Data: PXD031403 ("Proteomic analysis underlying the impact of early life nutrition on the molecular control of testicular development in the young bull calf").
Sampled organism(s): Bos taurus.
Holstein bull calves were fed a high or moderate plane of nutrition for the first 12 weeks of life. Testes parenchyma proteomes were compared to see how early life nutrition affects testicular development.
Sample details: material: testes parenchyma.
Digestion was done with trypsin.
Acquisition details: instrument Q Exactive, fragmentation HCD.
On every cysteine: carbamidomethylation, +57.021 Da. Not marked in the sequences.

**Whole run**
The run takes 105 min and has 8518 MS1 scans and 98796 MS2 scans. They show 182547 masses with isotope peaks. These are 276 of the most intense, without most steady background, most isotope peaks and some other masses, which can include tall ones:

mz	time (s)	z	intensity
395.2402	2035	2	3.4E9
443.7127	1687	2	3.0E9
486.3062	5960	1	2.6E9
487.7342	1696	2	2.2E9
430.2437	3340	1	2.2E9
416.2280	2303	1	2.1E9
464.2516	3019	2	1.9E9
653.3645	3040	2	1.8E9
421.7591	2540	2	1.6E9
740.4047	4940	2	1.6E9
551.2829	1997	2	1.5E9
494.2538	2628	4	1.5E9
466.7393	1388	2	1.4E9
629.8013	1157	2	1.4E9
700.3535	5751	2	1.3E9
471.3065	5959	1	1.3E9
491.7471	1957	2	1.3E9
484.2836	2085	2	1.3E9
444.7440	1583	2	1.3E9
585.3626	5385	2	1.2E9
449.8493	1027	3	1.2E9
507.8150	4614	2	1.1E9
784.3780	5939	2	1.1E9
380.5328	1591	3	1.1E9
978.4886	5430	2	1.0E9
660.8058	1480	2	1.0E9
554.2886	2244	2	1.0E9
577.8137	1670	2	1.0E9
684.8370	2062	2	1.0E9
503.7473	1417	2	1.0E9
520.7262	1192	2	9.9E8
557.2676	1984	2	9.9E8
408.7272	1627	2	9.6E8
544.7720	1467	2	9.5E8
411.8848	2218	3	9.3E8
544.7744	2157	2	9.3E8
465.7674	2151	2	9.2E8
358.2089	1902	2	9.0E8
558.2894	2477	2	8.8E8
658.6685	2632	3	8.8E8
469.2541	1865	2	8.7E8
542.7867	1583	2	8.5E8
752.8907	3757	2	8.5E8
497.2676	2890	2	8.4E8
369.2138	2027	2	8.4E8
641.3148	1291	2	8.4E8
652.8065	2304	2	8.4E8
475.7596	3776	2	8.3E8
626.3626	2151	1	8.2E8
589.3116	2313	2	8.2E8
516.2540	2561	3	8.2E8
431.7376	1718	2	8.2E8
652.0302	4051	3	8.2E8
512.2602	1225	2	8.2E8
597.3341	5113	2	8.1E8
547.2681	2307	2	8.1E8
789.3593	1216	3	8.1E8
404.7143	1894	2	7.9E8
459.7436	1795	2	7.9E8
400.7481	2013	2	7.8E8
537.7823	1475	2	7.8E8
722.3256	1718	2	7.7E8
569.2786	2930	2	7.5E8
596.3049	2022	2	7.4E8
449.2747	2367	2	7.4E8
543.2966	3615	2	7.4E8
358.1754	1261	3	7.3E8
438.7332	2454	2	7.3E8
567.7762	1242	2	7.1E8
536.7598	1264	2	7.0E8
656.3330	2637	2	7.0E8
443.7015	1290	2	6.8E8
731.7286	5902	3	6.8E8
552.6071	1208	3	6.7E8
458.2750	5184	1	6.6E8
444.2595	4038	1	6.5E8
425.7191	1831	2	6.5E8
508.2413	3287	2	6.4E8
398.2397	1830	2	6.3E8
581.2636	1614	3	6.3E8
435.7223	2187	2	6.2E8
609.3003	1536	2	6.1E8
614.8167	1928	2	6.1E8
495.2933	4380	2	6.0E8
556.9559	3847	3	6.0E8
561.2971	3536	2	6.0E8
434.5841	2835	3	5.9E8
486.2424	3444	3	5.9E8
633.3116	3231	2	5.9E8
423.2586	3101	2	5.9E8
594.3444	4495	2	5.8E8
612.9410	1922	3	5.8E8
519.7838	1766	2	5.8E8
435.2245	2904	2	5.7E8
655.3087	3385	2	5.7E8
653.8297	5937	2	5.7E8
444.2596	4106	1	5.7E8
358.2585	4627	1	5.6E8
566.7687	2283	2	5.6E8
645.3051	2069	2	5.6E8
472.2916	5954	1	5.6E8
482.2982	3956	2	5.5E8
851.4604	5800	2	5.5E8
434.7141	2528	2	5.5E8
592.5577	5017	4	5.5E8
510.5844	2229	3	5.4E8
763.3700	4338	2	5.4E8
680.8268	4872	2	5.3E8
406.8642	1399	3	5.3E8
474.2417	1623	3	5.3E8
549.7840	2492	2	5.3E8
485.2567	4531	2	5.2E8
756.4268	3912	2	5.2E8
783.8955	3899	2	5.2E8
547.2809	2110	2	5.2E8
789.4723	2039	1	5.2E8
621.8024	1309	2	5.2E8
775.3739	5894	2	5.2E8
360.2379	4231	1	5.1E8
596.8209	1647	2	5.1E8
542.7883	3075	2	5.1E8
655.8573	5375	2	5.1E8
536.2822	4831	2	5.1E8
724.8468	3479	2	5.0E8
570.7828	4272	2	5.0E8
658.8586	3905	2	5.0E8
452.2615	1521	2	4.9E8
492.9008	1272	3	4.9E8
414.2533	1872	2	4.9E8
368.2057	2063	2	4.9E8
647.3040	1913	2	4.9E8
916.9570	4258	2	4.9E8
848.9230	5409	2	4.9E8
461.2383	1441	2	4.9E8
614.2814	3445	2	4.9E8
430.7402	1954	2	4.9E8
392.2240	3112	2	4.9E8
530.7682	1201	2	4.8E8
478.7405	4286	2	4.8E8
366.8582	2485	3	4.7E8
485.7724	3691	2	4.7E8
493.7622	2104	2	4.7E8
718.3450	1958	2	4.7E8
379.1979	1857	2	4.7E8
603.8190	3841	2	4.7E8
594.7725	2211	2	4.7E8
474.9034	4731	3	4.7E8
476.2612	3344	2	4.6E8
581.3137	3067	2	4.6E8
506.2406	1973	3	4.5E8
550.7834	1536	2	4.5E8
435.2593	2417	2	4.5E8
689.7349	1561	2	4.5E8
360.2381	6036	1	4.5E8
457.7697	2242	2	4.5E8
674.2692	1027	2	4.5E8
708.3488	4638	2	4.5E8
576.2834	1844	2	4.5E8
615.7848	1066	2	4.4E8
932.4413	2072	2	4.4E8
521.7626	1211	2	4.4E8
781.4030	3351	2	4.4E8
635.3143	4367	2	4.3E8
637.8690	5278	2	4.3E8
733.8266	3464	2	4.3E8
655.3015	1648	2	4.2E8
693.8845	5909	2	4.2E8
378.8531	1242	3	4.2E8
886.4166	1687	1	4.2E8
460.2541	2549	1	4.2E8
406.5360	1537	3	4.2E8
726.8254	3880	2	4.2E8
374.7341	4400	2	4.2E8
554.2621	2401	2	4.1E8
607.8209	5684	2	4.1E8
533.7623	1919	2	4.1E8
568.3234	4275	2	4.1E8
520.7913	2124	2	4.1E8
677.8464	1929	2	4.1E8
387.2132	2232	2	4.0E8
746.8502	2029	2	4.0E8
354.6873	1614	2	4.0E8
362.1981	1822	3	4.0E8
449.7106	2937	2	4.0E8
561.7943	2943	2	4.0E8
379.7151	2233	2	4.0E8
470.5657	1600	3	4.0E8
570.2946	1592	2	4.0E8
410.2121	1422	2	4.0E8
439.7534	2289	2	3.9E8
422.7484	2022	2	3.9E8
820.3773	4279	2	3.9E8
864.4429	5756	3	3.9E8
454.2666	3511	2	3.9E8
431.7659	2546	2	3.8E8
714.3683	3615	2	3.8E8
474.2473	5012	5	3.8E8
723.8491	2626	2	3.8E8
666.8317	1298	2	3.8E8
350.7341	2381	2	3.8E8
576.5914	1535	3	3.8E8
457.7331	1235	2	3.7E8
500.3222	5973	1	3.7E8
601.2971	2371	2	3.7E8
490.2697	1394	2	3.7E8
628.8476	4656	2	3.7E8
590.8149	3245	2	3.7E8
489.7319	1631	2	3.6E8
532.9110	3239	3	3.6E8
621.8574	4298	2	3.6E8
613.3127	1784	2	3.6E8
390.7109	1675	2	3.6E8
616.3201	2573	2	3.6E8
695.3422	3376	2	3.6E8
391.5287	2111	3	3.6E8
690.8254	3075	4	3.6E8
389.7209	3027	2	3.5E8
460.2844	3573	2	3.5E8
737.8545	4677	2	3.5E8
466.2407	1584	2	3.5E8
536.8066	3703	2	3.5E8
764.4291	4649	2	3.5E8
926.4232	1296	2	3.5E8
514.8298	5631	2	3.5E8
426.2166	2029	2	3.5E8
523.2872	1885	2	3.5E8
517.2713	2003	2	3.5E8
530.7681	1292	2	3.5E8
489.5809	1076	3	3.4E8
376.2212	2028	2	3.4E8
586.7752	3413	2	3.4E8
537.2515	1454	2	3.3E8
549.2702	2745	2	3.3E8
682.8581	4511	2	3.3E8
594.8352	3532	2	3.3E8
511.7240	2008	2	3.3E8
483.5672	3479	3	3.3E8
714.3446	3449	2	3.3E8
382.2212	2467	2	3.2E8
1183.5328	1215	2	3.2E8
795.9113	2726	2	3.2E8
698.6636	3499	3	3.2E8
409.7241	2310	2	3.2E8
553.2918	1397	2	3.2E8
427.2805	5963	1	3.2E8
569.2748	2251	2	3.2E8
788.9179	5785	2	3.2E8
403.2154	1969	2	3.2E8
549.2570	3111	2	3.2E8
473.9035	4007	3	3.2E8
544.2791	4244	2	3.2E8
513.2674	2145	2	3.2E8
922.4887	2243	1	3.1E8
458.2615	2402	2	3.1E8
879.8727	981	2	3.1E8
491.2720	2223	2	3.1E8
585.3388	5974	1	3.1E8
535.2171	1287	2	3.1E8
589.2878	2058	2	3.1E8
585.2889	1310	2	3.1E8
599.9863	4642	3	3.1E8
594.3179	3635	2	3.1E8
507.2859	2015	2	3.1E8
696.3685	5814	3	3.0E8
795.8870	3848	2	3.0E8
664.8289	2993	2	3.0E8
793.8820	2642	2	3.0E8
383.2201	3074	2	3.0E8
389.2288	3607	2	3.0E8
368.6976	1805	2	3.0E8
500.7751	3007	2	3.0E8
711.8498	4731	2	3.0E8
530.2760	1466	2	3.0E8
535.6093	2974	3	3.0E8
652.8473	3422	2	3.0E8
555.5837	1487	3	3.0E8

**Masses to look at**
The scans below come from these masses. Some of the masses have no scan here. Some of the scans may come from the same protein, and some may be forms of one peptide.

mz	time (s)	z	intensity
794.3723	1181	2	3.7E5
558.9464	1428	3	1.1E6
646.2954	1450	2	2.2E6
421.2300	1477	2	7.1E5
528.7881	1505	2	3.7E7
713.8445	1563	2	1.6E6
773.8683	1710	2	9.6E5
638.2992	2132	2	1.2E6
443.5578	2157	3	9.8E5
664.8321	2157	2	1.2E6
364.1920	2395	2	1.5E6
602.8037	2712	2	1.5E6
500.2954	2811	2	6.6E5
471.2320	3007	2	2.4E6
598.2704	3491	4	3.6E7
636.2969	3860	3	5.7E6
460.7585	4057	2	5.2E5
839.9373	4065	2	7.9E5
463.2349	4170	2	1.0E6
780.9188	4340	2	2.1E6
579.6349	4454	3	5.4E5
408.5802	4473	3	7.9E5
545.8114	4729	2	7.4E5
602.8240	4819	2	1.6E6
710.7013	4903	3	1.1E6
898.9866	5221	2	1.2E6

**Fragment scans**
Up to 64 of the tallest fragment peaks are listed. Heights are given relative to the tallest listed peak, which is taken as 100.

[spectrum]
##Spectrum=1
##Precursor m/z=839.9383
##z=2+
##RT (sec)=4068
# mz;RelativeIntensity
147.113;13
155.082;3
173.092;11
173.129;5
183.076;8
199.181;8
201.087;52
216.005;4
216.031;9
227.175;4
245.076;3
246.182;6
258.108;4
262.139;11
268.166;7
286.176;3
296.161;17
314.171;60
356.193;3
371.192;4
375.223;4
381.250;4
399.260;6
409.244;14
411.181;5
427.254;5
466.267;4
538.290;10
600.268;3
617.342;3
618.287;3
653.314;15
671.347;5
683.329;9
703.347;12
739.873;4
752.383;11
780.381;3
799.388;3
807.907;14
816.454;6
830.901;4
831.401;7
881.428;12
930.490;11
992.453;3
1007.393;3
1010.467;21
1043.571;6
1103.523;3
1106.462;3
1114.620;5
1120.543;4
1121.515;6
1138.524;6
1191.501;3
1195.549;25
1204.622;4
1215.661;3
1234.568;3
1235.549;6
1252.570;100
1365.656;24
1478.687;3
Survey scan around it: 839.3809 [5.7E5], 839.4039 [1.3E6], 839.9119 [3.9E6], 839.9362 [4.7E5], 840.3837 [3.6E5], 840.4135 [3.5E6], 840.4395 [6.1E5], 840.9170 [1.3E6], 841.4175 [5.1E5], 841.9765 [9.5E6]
First choice: ATFGSTAINGPTSLVDK [good, 90%]
Source protein: Nuclear pore complex protein Nup50 (NUP50, A0AAA9TU20)
Explained peaks: 147.113: y1, 155.082: b2-H2O, 173.092: b2, 262.139: y2, 618.287: b7-H2O, 671.347: y14-H2O²⁺, 816.454: y8, 930.490: y9, 1043.571: y10, 1114.620: y11, 1215.661: y12
Likely co-fragmented peptide: EALLGGQEEVDEYVK (2+), giving 201.087: b2, 246.182: y2, 314.171: b3, 409.244: y3, 427.254: b4, 538.290: y4, 653.314: y5, 752.383: y6, 881.428: y7, 1010.467: y8, 1138.524: y9, 1195.549: y10, 1252.570: y11, 1365.656: y12

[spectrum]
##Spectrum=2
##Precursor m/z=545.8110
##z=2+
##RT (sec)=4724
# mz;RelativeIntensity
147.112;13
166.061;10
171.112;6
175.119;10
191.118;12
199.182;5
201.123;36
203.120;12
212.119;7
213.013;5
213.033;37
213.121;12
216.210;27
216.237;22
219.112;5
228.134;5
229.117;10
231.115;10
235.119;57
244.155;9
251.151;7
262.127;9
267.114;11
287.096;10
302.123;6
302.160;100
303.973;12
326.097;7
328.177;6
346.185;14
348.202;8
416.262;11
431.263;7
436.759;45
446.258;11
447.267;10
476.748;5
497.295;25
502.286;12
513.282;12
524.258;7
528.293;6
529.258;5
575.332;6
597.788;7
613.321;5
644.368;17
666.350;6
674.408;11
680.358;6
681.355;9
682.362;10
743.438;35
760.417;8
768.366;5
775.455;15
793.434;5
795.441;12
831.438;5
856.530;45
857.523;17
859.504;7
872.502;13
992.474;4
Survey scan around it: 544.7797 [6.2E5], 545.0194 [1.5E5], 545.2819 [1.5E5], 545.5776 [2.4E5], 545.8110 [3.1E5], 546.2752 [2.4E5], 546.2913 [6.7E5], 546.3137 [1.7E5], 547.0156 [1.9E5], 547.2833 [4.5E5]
First choice: FAPTVSDLLK [good, 90%]
Source protein: Sorting nexin-29 (SNX29, Q08DX0)
Explained peaks: 147.112: y1, 191.118: a2, 219.112: b2, 436.759: y8²⁺, 575.332: y5, 674.408: y6, 775.455: y7, 831.438: b8, 872.502: y8

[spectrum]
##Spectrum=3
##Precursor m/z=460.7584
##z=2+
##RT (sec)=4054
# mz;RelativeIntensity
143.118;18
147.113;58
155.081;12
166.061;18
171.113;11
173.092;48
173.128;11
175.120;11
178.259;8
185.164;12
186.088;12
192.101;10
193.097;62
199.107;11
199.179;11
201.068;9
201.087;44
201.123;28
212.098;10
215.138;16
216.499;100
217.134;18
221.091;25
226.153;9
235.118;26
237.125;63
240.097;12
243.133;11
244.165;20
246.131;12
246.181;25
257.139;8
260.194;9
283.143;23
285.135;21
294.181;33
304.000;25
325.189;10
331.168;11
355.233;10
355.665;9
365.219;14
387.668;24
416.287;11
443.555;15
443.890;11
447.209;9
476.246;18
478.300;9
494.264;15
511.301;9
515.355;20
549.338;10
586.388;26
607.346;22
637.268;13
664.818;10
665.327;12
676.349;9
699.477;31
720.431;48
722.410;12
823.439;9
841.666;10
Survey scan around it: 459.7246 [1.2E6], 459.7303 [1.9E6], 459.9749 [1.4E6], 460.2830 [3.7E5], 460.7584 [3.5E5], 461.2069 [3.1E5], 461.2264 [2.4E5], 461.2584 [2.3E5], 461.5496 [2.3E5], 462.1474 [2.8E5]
First choice: AELLEAFK [firm, 99%]
Source protein: Hermansky-Pudlak syndrome 3 protein homolog (HPS3, E1BPH4)
Explained peaks: 147.113: y1, 173.092: a2, 201.087: b2, 294.181: y2, 365.219: y3, 476.246: y4-H2O, 494.264: y4, 607.346: y5, 720.431: y6

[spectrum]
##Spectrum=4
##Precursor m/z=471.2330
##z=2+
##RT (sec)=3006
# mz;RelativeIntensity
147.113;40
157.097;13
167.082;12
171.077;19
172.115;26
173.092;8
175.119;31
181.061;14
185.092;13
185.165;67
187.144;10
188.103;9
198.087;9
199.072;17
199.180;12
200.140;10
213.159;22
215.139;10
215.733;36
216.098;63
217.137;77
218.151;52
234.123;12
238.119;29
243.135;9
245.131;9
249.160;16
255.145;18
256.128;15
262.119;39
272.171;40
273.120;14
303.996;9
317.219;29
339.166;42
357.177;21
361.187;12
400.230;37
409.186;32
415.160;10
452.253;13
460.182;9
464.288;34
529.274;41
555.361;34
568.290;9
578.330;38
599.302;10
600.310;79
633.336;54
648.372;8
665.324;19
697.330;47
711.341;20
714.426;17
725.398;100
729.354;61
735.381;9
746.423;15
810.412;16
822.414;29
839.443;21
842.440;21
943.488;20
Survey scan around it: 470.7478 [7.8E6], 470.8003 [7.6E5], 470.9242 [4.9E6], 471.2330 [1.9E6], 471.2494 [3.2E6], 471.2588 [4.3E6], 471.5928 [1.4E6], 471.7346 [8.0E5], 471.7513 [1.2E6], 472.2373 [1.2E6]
First choice: MIEM[Oxidation]FVR [good, 90%]
Source protein: BRISC and BRCA1-A complex member 1 (BABAM1, Q08E57)
Explained peaks: 175.119: y1, 217.137: a2, 245.131: b2, 568.290: y4, 633.336: y5-CH4SO, 697.330: y5, 810.412: y6

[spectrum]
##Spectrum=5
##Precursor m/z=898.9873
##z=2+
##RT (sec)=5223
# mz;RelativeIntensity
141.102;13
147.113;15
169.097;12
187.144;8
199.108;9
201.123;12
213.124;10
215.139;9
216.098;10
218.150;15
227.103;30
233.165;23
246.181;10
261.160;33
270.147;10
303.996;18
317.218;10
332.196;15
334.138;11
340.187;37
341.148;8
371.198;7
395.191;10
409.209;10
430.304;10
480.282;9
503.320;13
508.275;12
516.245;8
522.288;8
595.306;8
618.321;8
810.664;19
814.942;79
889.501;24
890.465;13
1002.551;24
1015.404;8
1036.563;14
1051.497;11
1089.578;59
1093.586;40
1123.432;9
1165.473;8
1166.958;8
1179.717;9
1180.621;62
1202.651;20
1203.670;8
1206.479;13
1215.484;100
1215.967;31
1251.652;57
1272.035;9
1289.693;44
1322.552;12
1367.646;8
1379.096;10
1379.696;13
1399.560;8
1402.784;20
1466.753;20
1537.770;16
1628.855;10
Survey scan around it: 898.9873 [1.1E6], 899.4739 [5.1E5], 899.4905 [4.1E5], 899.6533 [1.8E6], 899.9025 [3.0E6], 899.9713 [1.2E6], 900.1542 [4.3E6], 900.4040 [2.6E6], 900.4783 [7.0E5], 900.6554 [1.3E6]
First choice: PAPELSLSSQDLELVAK [firm, 99%]
Source protein: DNA fragmentation factor subunit alpha (DFFA, Q0VC37)
Explained peaks: 141.102: a2, 147.113: y1, 169.097: b2, 201.123: y2-NH3, 218.150: y2, 317.218: y3, 340.187: internal PEL, 395.191: b4, 430.304: y4, 480.282: a5, 508.275: b5, 595.306: b6, 814.942: y15²⁺, 890.465: precursor-NH3²⁺, 1002.551: y9, 1089.578: y10, 1202.651: y11, 1289.693: y12, 1367.646: b13, 1402.784: y13, 1628.855: y15

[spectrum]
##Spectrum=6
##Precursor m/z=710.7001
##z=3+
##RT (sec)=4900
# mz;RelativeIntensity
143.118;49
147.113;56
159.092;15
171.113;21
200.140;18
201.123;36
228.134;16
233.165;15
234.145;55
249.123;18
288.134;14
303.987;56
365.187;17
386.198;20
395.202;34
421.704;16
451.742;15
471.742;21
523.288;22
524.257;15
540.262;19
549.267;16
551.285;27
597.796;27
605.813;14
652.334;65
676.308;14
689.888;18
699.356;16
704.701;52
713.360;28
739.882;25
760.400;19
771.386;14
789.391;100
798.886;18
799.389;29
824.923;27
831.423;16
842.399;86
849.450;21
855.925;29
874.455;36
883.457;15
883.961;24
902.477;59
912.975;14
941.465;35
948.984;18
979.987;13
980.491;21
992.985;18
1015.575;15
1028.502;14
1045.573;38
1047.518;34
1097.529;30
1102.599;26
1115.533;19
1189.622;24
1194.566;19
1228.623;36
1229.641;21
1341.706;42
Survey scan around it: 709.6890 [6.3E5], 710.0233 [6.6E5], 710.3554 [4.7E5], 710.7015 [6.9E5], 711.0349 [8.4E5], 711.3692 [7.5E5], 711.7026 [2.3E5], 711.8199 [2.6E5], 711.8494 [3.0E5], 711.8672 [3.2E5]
First choice: NLRDVDEVSSLLHTSVMSK [firm, 99%]
Source protein: T-complex protein 1 subunit theta (CCT8, Q3ZCI9)
Explained peaks: 147.113: y1, 200.140: a2, 201.123: internal SL, 228.134: b2, 234.145: y2, 365.187: y3, 386.198: y7-H2O²⁺, 395.202: y7²⁺, 421.704: b7²⁺, 451.742: y8²⁺, 549.267: b10-H2O²⁺, 551.285: y5, 605.813: b11-H2O²⁺, 652.334: y6, 704.701: precursor-H2O³⁺, 713.360: b6, 739.882: b13²⁺, 771.386: y7-H2O, 789.391: y7, 824.923: b15-H2O²⁺, 842.399: b7, 874.455: b16-H2O²⁺, 883.457: b16²⁺, 883.961: b16²⁺ M+1, 902.477: y8, 941.465: b8, 948.984: b17²⁺, 1015.575: y9, 1028.502: b9, 1097.529: b10-H2O, 1102.599: y10, 1115.533: b10, 1189.622: y11, 1228.623: b11, 1341.706: b12

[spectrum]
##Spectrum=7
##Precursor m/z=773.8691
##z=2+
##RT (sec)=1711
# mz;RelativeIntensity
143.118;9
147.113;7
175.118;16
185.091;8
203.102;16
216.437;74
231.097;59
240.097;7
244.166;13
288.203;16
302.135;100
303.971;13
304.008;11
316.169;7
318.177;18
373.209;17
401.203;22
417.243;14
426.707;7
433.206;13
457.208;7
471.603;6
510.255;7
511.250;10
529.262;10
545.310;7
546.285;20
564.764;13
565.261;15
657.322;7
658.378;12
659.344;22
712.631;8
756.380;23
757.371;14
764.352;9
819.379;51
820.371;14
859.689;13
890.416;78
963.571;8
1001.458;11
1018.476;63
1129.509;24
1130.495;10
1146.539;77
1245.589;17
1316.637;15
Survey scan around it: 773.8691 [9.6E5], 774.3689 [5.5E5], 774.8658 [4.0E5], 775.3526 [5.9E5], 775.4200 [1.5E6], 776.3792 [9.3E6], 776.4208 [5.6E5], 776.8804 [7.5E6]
First choice: TEAVQQACNQELR [firm, 99%]
Source protein: DNA fragmentation factor subunit alpha (DFFA, Q0VC37)
Explained peaks: 175.118: y1, 203.102: a2, 231.097: b2, 288.203: y2, 302.135: b3, 373.209: a4, 401.203: b4, 417.243: y3, 511.250: b5-H2O, 529.262: b5, 545.310: y4, 564.764: y9-H2O²⁺, 565.261: y9-NH3²⁺, 657.322: b6, 659.344: y5, 819.379: y6, 890.416: y7, 1001.458: y8-NH3, 1018.476: y8, 1129.509: y9-NH3, 1130.495: b10, 1146.539: y9, 1245.589: y10, 1316.637: y11

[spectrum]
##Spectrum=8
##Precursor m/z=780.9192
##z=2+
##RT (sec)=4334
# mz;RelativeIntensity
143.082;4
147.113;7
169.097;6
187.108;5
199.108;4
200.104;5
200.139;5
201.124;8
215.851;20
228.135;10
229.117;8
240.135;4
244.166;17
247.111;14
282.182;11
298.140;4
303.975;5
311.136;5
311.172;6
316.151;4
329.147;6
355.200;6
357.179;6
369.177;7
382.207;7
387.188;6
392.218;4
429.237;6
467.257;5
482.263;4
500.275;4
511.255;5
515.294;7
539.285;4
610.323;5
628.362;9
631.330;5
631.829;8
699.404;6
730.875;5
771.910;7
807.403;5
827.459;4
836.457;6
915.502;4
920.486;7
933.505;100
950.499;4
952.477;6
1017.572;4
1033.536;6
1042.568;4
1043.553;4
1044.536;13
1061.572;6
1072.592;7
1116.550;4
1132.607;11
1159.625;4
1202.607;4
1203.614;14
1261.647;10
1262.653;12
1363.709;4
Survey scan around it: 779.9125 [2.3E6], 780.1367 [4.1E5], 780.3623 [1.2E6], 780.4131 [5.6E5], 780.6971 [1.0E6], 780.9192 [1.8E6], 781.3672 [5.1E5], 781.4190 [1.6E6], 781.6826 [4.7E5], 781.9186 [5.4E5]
First choice: ISVEAQPPSLFGSTK [firm, 99%]
Source protein: Nuclear pore complex protein Nup50 (NUP50, A0AAA9TU20)
Explained peaks: 147.113: y1, 169.097: internal SV-H2O, 187.108: internal SV, 200.104: internal AQ, 201.124: b2, 229.117: internal VE, 282.182: b3-H2O, 298.140: internal SVE-H2O, 311.136: internal EAQ-H2O, 316.151: internal SVE, 329.147: internal EAQ, 387.188: internal SVEA, 392.218: y4, 429.237: b4, 467.257: y9²⁺, 482.263: b5-H2O, 500.275: b5, 539.285: y5, 610.323: b6-H2O, 631.330: y12²⁺, 771.910: precursor-H2O²⁺, 836.457: y8, 915.502: y9-H2O, 933.505: y9, 1043.553: y10-H2O, 1044.536: y10-NH3, 1061.572: y10, 1132.607: y11, 1261.647: y12, 1262.653: y12 M+1

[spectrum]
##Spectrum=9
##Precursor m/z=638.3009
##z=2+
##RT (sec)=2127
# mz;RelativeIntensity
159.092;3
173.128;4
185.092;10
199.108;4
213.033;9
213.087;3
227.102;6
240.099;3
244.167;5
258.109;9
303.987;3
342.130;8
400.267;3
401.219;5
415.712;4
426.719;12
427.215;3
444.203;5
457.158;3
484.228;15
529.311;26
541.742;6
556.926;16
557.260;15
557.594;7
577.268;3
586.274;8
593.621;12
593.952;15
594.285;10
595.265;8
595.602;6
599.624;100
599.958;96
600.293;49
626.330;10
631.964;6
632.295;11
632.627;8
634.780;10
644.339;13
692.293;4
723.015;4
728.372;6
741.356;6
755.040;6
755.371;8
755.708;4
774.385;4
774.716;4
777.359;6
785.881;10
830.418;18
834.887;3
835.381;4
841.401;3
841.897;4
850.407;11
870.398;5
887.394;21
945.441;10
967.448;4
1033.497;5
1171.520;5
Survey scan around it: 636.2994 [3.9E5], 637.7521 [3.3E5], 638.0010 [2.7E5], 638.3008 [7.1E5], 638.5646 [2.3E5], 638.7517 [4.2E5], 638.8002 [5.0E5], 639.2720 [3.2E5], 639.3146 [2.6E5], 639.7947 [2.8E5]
First choice: TSSLPGDMENPK [tentative, 60%] / other [tentative, 40%]
Source protein: DNA fragmentation factor subunit alpha (DFFA, Q0VC37), if the peptide is right
Explained peaks: 244.167: y2, 258.109: b3-H2O, 444.203: y8²⁺, 600.293: y5-H2O, 887.394: y8

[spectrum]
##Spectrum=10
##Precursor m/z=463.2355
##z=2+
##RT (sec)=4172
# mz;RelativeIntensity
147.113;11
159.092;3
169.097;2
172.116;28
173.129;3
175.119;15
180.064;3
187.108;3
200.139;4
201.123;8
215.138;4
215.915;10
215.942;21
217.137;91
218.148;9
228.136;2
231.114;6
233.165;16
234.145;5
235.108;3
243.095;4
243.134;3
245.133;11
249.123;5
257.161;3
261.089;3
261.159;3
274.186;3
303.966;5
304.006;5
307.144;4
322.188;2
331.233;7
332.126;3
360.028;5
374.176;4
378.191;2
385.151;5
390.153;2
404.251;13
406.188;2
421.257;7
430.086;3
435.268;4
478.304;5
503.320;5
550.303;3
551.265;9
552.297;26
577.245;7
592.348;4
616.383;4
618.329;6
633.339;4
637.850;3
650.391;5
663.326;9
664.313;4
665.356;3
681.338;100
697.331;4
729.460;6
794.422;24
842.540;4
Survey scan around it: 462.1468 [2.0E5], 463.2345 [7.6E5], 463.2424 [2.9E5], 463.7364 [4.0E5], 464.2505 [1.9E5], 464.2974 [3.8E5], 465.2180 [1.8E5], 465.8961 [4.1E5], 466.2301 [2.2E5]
Compared with scan 4, this peptide measures about 16.00 Da lighter. The peaks in common include that scan's b2 and y1. Shifted by that mass: that scan's y4 to 552.297, y5 to 681.338, y6 to 794.422.
First choice: MIEMFVR [firm, 99%]
Source protein: BRISC and BRCA1-A complex member 1 (BABAM1, Q08E57)
Explained peaks: 175.119: y1, 215.138: internal IE-CO, 217.137: a2, 243.134: internal IE, 245.133: b2, 257.161: y2-NH3, 261.089: internal EM, 274.186: y2, 374.176: b3, 421.257: y3, 552.297: y4, 663.326: y5-H2O, 664.313: y5-NH3, 681.338: y5, 794.422: y6

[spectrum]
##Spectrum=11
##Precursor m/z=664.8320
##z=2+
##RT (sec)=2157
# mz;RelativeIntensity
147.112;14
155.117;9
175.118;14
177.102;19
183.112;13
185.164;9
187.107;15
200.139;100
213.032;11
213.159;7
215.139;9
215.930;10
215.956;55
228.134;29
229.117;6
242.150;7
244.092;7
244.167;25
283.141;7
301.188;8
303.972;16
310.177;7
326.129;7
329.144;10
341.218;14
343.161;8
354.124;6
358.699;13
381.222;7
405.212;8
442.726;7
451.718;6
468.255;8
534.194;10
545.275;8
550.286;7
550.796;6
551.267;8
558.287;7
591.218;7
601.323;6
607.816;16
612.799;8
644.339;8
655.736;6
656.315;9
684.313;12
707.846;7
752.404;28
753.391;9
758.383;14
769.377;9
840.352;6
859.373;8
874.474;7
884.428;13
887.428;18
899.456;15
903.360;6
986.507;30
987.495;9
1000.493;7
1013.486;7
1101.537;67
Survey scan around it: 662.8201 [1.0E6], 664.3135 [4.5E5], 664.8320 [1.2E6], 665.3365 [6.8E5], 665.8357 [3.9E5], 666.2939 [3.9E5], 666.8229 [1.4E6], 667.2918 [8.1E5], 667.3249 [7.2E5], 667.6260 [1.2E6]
First choice: NIDSFGQVSHPK [firm, 99%]
Source protein: Spermatogenesis associated serine rich 2 (SPATS2, F1MK70)
Explained peaks: 147.112: y1, 187.107: internal VS, 200.139: a2, 228.134: b2, 229.117: internal ID, 244.167: y2, 326.129: b3-NH3, 343.161: b3, 381.222: y3, 468.255: y4, 551.267: y10²⁺, 607.816: y11²⁺, 656.315: precursor-NH3²⁺, 752.404: y7, 899.456: y8, 986.507: y9, 1101.537: y10

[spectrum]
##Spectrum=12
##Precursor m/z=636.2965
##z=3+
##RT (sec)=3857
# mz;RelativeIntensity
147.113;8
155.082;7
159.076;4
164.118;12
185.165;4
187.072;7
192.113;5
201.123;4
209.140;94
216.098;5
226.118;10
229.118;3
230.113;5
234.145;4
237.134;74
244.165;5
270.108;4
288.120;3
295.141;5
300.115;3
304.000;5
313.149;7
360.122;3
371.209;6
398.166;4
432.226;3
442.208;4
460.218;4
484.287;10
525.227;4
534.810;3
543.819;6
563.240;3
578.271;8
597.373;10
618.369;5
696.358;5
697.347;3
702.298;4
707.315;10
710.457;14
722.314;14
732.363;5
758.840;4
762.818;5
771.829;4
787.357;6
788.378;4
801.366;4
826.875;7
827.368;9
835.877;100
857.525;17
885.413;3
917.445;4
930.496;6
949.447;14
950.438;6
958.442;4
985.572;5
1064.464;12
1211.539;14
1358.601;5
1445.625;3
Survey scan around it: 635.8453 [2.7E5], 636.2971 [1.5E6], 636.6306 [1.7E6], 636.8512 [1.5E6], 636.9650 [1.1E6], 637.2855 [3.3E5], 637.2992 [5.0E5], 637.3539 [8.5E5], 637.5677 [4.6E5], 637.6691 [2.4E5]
First choice: HVPGASFFDIEECRDK [firm, 99%]
Source protein: Thiosulfate sulfurtransferase (TST, P00586)
Explained peaks: 147.113: y1, 155.082: internal PG, 159.076: internal AS, 201.123: internal DI-CO, 209.140: a2, 216.098: internal GAS, 226.118: internal PGA, 229.118: internal DI, 237.134: b2, 313.149: internal PGAS, 460.218: internal PGASF, 578.271: y4, 707.315: y5, 758.840: y12²⁺, 787.357: y13²⁺, 826.875: y14-H2O²⁺, 827.368: y14-NH3²⁺, 835.877: y14²⁺, 885.413: y15²⁺, 949.447: y7, 958.442: b9, 1064.464: y8, 1211.539: y9, 1358.601: y10, 1445.625: y11

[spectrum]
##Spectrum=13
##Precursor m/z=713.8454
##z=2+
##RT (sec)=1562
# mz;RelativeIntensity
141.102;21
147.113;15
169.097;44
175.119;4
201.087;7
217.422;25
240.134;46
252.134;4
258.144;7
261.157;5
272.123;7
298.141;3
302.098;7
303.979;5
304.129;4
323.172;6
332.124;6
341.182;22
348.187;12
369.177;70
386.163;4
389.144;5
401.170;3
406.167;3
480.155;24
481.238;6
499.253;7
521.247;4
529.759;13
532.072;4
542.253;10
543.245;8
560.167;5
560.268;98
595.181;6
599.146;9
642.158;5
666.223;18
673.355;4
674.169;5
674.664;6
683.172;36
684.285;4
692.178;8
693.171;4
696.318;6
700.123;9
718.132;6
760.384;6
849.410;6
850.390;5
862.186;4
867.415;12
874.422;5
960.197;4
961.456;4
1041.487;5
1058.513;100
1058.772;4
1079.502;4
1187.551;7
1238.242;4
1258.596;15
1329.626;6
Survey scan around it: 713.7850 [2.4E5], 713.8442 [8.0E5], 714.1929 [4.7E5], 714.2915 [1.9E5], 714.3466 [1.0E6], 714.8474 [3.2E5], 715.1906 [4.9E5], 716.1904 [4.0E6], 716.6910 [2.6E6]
First choice: PAAEPSNSIPDSNK [firm, 99%]
Source protein: Spermatogenesis associated serine rich 2 (SPATS2, F1MK70)
Explained peaks: 141.102: a2, 147.113: y1, 169.097: b2, 201.087: internal AE, 240.134: b3, 261.157: y2, 272.123: internal AAE, 298.141: internal AEP, 341.182: a4, 348.187: y3, 369.177: b4, 481.238: y9²⁺, 499.253: internal PSNSI, 521.247: y10-NH3²⁺, 529.759: y10²⁺, 542.253: y5-H2O, 543.245: y5-NH3, 560.268: y5, 673.355: y6, 760.384: y7, 849.410: b9-H2O, 850.390: b9-NH3, 867.415: b9, 874.422: y8, 961.456: y9, 1041.487: y10-NH3, 1058.513: y10, 1079.502: b11, 1187.551: y11, 1258.596: y12, 1329.626: y13

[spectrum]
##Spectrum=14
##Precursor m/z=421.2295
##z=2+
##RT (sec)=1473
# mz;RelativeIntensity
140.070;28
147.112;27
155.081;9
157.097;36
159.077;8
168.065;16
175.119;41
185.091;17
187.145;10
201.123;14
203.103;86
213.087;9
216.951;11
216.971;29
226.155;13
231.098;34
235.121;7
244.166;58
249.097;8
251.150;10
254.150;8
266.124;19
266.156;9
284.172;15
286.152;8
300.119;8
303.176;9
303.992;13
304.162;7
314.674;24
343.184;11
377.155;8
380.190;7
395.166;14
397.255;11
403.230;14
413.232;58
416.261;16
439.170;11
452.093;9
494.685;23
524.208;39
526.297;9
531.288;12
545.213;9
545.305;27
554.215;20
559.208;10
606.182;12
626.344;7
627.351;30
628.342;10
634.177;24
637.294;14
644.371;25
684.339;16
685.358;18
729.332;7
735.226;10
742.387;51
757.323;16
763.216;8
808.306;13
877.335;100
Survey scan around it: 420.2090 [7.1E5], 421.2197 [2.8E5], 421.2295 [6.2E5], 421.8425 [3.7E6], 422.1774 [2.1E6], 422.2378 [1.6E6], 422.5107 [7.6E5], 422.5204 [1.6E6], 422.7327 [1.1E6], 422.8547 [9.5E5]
First choice: VGGPQLDR [firm, 99%]
Source protein: Mitotic deacetylase associated SANT domain protein (MIDEAS, E1BI11)
Explained peaks: 157.097: b2, 175.119: y1, 314.674: y5²⁺, 343.184: y6²⁺, 403.230: y3, 531.288: y4, 628.342: y5, 685.358: y6, 742.387: y7

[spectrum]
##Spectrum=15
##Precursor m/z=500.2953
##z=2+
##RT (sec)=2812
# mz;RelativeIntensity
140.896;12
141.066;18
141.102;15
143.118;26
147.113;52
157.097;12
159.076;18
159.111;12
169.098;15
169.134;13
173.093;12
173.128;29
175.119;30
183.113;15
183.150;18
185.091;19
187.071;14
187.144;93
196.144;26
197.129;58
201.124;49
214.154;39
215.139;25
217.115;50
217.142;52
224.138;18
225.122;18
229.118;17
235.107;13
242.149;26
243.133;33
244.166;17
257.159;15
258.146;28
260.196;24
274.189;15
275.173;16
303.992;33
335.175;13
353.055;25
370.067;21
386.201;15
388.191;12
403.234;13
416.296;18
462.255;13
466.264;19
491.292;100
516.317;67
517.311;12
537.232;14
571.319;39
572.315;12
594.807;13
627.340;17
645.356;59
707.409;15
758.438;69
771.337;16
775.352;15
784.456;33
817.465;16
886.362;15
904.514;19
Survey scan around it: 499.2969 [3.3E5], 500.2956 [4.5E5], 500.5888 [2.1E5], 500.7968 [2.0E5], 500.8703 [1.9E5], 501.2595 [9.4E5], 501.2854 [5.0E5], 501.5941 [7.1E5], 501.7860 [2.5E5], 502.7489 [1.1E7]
First choice: QLLELQQK [good, 95%]
Source protein: Pre-mRNA cleavage complex 2 protein Pcf11 (PCF11, F1MU45)
Explained peaks: 147.113: y1, 214.154: a2, 224.138: b2-H2O, 225.122: b2-NH3, 242.149: b2, 257.159: y2-H2O, 258.146: y2-NH3, 275.173: y2, 386.201: y3-NH3, 403.234: y3, 466.264: b4-H2O, 491.292: precursor-H2O²⁺, 516.317: y4, 627.340: y5-H2O, 645.356: y5, 707.409: b6-H2O, 758.438: y6

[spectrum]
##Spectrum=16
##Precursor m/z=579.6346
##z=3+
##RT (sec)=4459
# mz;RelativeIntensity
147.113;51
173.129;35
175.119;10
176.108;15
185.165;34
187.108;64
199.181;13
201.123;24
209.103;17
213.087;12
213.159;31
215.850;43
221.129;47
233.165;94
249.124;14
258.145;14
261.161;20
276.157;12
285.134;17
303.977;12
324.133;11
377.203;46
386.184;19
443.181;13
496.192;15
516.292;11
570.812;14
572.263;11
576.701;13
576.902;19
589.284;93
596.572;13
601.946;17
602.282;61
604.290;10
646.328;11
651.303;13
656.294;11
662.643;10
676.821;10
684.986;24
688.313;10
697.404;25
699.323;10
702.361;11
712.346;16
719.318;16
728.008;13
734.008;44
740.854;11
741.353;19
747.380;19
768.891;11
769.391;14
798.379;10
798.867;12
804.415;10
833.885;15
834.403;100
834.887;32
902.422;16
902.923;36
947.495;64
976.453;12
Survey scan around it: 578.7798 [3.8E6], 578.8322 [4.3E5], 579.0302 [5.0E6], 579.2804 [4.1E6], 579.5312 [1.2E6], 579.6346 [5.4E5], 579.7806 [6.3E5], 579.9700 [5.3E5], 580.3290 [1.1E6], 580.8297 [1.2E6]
First choice: SLLALEAFHVSHPCR [good, 90%]
Source protein: Maleylacetoacetate isomerase (GSTZ1, A0AAA9TXU3)
Explained peaks: 173.129: a2, 175.119: y1, 201.123: b2, 285.134: y4²⁺, 656.294: y5, 712.346: y12²⁺, 768.891: y13²⁺, 769.391: y13²⁺ M+1

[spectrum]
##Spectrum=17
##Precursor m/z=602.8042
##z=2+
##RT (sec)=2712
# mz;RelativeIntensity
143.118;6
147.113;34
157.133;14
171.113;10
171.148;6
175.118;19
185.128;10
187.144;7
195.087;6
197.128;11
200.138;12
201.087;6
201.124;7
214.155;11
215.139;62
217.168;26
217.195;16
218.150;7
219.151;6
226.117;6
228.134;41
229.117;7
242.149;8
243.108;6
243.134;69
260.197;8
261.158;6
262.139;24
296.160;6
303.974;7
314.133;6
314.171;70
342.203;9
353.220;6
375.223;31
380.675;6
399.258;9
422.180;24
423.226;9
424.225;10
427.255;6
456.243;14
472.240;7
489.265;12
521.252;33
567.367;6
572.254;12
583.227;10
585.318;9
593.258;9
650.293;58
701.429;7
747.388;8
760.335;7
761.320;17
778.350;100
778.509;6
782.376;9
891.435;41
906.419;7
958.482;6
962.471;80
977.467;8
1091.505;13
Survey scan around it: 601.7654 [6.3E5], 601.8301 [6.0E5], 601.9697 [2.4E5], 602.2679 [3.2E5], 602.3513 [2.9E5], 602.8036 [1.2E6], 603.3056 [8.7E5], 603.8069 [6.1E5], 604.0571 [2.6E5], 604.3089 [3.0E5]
First choice: LEALQEVCSR [firm, 99%]
Source protein: SH3 domain binding protein 1 (SH3BP1, E1BH11)
Explained peaks: 157.133: internal AL-CO, 175.118: y1, 185.128: internal AL, 201.087: internal EA, 201.124: internal EV-CO, 214.155: internal LQ-CO, 215.139: a2, 229.117: internal EV, 242.149: internal LQ, 243.134: b2, 296.160: b3-H2O, 314.171: b3, 380.675: y6-H2O²⁺, 399.258: a4, 422.180: y3, 427.255: b4, 521.252: y4, 650.293: y5, 760.335: y6-H2O, 761.320: y6-NH3, 778.350: y6, 891.435: y7, 962.471: y8, 1091.505: y9

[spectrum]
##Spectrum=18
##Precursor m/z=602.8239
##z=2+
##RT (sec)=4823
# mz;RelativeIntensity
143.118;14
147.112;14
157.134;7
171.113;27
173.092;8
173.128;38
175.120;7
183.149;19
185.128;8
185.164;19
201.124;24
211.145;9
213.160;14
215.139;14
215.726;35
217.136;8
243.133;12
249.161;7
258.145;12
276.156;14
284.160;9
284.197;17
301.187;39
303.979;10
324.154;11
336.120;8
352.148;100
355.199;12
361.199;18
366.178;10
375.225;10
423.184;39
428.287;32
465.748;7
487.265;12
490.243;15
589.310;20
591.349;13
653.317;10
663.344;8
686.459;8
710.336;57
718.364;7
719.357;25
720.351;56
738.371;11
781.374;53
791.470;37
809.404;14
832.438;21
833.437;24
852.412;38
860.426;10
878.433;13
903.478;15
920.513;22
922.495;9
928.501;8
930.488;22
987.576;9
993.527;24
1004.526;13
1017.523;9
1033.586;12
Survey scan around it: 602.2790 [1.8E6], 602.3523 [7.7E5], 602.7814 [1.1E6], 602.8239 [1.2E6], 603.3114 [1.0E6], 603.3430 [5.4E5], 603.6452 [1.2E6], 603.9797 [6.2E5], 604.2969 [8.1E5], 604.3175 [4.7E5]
First choice: SLTAITMWPGK [firm, 99%]
Source protein: Solute carrier family 29 member 1 (SLC29A1, F6PZI3)
Explained peaks: 147.112: y1, 173.128: a2, 201.124: b2, 284.160: b3-H2O, 301.187: y3, 355.199: b4-H2O, 487.265: y4, 719.357: y6, 832.438: y7, 903.478: y8, 1004.526: y9
Likely co-fragmented peptide: VEHPSLQSPIMVEWR (3+), giving 175.120: y1, 361.199: y2, 366.178: b3, 490.243: y3, 589.310: y4, 663.344: b6, 720.351: y5, 833.437: y6, 878.433: b8, 930.488: y7, 1017.523: y8

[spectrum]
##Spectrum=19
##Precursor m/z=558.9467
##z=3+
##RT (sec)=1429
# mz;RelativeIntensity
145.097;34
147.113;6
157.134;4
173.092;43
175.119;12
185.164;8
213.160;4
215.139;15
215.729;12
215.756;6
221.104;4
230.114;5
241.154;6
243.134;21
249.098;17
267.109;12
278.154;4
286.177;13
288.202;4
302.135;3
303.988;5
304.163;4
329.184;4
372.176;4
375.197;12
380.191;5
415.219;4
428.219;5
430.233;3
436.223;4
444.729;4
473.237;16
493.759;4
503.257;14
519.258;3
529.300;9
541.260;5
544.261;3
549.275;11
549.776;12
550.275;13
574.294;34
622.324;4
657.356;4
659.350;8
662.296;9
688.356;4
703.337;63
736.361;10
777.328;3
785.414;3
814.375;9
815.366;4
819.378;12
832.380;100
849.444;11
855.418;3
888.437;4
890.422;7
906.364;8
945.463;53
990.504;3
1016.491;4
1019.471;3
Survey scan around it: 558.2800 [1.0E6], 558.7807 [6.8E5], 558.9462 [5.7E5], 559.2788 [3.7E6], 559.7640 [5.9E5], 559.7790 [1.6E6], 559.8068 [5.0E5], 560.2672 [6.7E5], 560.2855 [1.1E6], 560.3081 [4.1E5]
Compared with scan 7, the neutral mass is about 128.09 Da heavier. Shared peaks include that scan's y1, y2, y5, y6 and y7. Moved by the same mass: that scan's b3 to 430.233 (b4 here), b4 to 529.300 (b5 here), b5 to 657.356 (b6 here), b6 to 785.414 (b7 here).
First choice: KTEAVQQACNQELR [good, 90%]
Source protein: DNA fragmentation factor subunit alpha (DFFA, Q0VC37)
Explained peaks: 175.119: y1, 288.202: y2, 329.184: b6²⁺, 430.233: b4, 529.300: b5, 657.356: b6, 659.350: y5, 785.414: b7, 819.378: y6, 890.422: y7, 1016.491: b9

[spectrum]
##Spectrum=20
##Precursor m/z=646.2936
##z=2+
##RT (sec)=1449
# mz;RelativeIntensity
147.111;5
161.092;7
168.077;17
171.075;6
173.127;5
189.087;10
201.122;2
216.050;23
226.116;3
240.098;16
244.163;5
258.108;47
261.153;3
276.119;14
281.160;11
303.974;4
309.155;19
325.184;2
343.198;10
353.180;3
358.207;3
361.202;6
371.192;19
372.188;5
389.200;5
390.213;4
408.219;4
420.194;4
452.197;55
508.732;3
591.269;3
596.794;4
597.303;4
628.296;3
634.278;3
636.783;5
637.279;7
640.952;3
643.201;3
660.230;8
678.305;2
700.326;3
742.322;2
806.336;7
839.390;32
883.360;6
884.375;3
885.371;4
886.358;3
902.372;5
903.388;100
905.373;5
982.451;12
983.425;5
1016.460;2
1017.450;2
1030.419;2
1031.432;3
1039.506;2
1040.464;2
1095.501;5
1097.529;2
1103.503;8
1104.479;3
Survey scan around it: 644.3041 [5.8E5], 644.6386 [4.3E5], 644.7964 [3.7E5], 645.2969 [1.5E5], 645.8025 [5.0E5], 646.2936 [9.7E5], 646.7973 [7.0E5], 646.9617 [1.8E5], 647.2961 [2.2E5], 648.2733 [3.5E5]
First choice: TSSLPGDM[Oxidation]ENPK [firm, 99%]
Source protein: DNA fragmentation factor subunit alpha (DFFA, Q0VC37)
Explained peaks: 147.111: y1, 161.092: a2, 171.075: b2-H2O, 173.127: internal SL-CO, 189.087: b2, 201.122: internal SL, 244.163: y2, 258.108: b3-H2O, 276.119: b3, 358.207: y3, 371.192: b4-H2O, 389.200: b4, 420.194: y8-CH4SO²⁺, 452.197: y8²⁺, 508.732: y9²⁺, 634.278: y5, 637.279: precursor-H2O²⁺, 660.230: internal PGDM[Oxidation]EN, 806.336: y7, 839.390: y8-CH4SO, 885.371: y8-H2O, 886.358: y8-NH3, 903.388: y8, 1016.460: y9, 1030.419: b10-H2O, 1039.506: y10-CH4SO, 1103.503: y10

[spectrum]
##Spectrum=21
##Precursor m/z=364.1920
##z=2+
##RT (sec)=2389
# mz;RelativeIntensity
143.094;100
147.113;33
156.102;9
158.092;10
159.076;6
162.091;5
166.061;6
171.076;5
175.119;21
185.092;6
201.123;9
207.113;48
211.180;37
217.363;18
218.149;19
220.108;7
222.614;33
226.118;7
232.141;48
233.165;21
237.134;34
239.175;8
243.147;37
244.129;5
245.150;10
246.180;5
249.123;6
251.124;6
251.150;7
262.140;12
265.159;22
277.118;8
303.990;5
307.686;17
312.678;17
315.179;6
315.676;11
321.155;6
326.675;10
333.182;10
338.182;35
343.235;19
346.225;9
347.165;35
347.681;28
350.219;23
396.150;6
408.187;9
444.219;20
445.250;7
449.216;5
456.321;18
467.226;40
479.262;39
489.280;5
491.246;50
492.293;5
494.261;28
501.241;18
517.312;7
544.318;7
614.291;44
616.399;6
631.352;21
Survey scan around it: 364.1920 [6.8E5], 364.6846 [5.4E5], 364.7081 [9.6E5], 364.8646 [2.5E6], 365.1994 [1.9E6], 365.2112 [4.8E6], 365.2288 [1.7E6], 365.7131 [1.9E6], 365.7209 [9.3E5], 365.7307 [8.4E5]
First choice: HVSADAK [good, 90%]
Source protein: Sorting nexin-29 (SNX29, Q08DX0)
Explained peaks: 147.113: y1, 201.123: y2-NH3, 218.149: y2, 237.134: b2, 491.246: y5
Likely co-fragmented peptide: VHIEIGPDGR (3+), giving 175.119: y1, 232.141: y2, 347.165: y3, 350.219: b3, 444.219: y4, 479.262: b4, 501.241: y5

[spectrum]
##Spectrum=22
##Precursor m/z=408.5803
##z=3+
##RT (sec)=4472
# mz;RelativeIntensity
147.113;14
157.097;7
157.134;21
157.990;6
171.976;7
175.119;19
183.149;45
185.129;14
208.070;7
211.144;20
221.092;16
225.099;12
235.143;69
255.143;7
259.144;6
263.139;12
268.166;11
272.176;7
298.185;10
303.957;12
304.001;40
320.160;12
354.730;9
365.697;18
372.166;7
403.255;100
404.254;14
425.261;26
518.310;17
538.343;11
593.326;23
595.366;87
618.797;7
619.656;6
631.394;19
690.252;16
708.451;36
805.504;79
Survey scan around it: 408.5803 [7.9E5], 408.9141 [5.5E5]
First choice: VYGVPLGIHLR [firm, 99%]
Source protein: SH3 domain binding protein 1 (SH3BP1, E1BH11)
Explained peaks: 157.097: internal GV, 175.119: y1, 183.149: internal PL-CO, 211.144: internal PL, 221.092: internal YG, 235.143: a2, 263.139: b2, 268.166: internal PLG, 298.185: y5²⁺, 320.160: b3, 354.730: y6²⁺, 403.255: y7²⁺, 425.261: y3, 518.310: internal PLGIH, 538.343: y4, 595.366: y5, 631.394: internal PLGIHL, 708.451: y6, 805.504: y7

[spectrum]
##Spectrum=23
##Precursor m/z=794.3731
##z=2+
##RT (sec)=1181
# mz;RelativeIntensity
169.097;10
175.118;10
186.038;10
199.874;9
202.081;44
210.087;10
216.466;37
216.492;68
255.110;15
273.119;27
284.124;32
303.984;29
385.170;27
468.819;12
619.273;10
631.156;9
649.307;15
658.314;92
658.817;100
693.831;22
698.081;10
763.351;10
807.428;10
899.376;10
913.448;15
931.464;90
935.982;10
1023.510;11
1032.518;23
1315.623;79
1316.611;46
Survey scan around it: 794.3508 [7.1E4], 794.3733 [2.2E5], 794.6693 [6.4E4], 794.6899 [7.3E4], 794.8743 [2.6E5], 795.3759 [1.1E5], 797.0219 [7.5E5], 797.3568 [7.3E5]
First choice: NSAPGETPATTANSGGR [good, 90%]
Source protein: Spermatogenesis associated serine rich 2 (SPATS2, F1MK70)
Explained peaks: 169.097: internal AP, 175.118: y1, 202.081: b2, 255.110: b3-H2O, 273.119: b3, 284.124: internal PGE, 385.170: internal PGET, 649.307: y14-H2O²⁺, 658.314: y14²⁺, 658.817: y14²⁺ M+1, 693.831: y15²⁺, 913.448: y10-H2O, 931.464: y10, 1315.623: y14

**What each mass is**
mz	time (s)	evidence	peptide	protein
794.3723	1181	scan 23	NSAPGETPATTANSGGR	SPATS2
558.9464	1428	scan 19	KTEAVQQACNQELR	DFFA
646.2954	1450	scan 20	TSSLPGDM[Oxidation]ENPK	DFFA
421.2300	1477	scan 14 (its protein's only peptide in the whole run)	VGGPQLDR	MIDEAS (rests on one peptide)
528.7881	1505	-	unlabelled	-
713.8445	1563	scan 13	PAAEPSNSIPDSNK	SPATS2
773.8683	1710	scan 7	TEAVQQACNQELR	DFFA
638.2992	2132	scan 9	TSSLPGDMENPK (uncertain)	DFFA, if the peptide is right
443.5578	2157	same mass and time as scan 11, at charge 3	NIDSFGQVSHPK	SPATS2
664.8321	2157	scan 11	NIDSFGQVSHPK	SPATS2
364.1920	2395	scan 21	HVSADAK	SNX29
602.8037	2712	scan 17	LEALQEVCSR	SH3BP1
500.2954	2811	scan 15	QLLELQQK	PCF11
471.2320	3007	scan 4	MIEM[Oxidation]FVR	BABAM1
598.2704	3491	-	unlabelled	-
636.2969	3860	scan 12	HVPGASFFDIEECRDK	TST
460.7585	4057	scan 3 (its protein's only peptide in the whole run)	AELLEAFK	HPS3 (rests on one peptide)
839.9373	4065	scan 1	ATFGSTAINGPTSLVDK	NUP50
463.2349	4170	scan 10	MIEMFVR	BABAM1
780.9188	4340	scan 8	ISVEAQPPSLFGSTK	NUP50
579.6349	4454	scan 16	SLLALEAFHVSHPCR	GSTZ1
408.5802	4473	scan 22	VYGVPLGIHLR	SH3BP1
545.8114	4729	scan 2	FAPTVSDLLK	SNX29
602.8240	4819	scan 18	SLTAITMWPGK	SLC29A1
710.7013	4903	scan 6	NLRDVDEVSSLLHTSVMSK	CCT8
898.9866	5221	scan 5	PAPELSLSSQDLELVAK	DFFA

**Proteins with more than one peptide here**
- Scans 1 and 8: 2 peptides of Nuclear pore complex protein Nup50 (NUP50, A0AAA9TU20). These scans cover residues 218-234 and 320-334 of its 572 residues.
- Scans 2 and 21: 2 peptides of Sorting nexin-29 (SNX29, Q08DX0). These scans cover residues 189-198 and 247-253 of its 817 residues.
- Scans 5, 7, 19 and 20: 4 peptides of DNA fragmentation factor subunit alpha (DFFA, Q0VC37). These scans cover residues 247-263, 279-292 and 311-322 of its 329 residues. Scan 9 may belong here too.
- Scans 11, 13 and 23: 3 peptides of Spermatogenesis associated serine rich 2 (SPATS2, F1MK70). These scans cover residues 98-111, 365-376 and 420-436 of its 546 residues.
- Scans 17 and 22: 2 peptides of SH3 domain binding protein 1 (SH3BP1, E1BH11). These scans cover residues 271-281 and 379-388 of its 693 residues.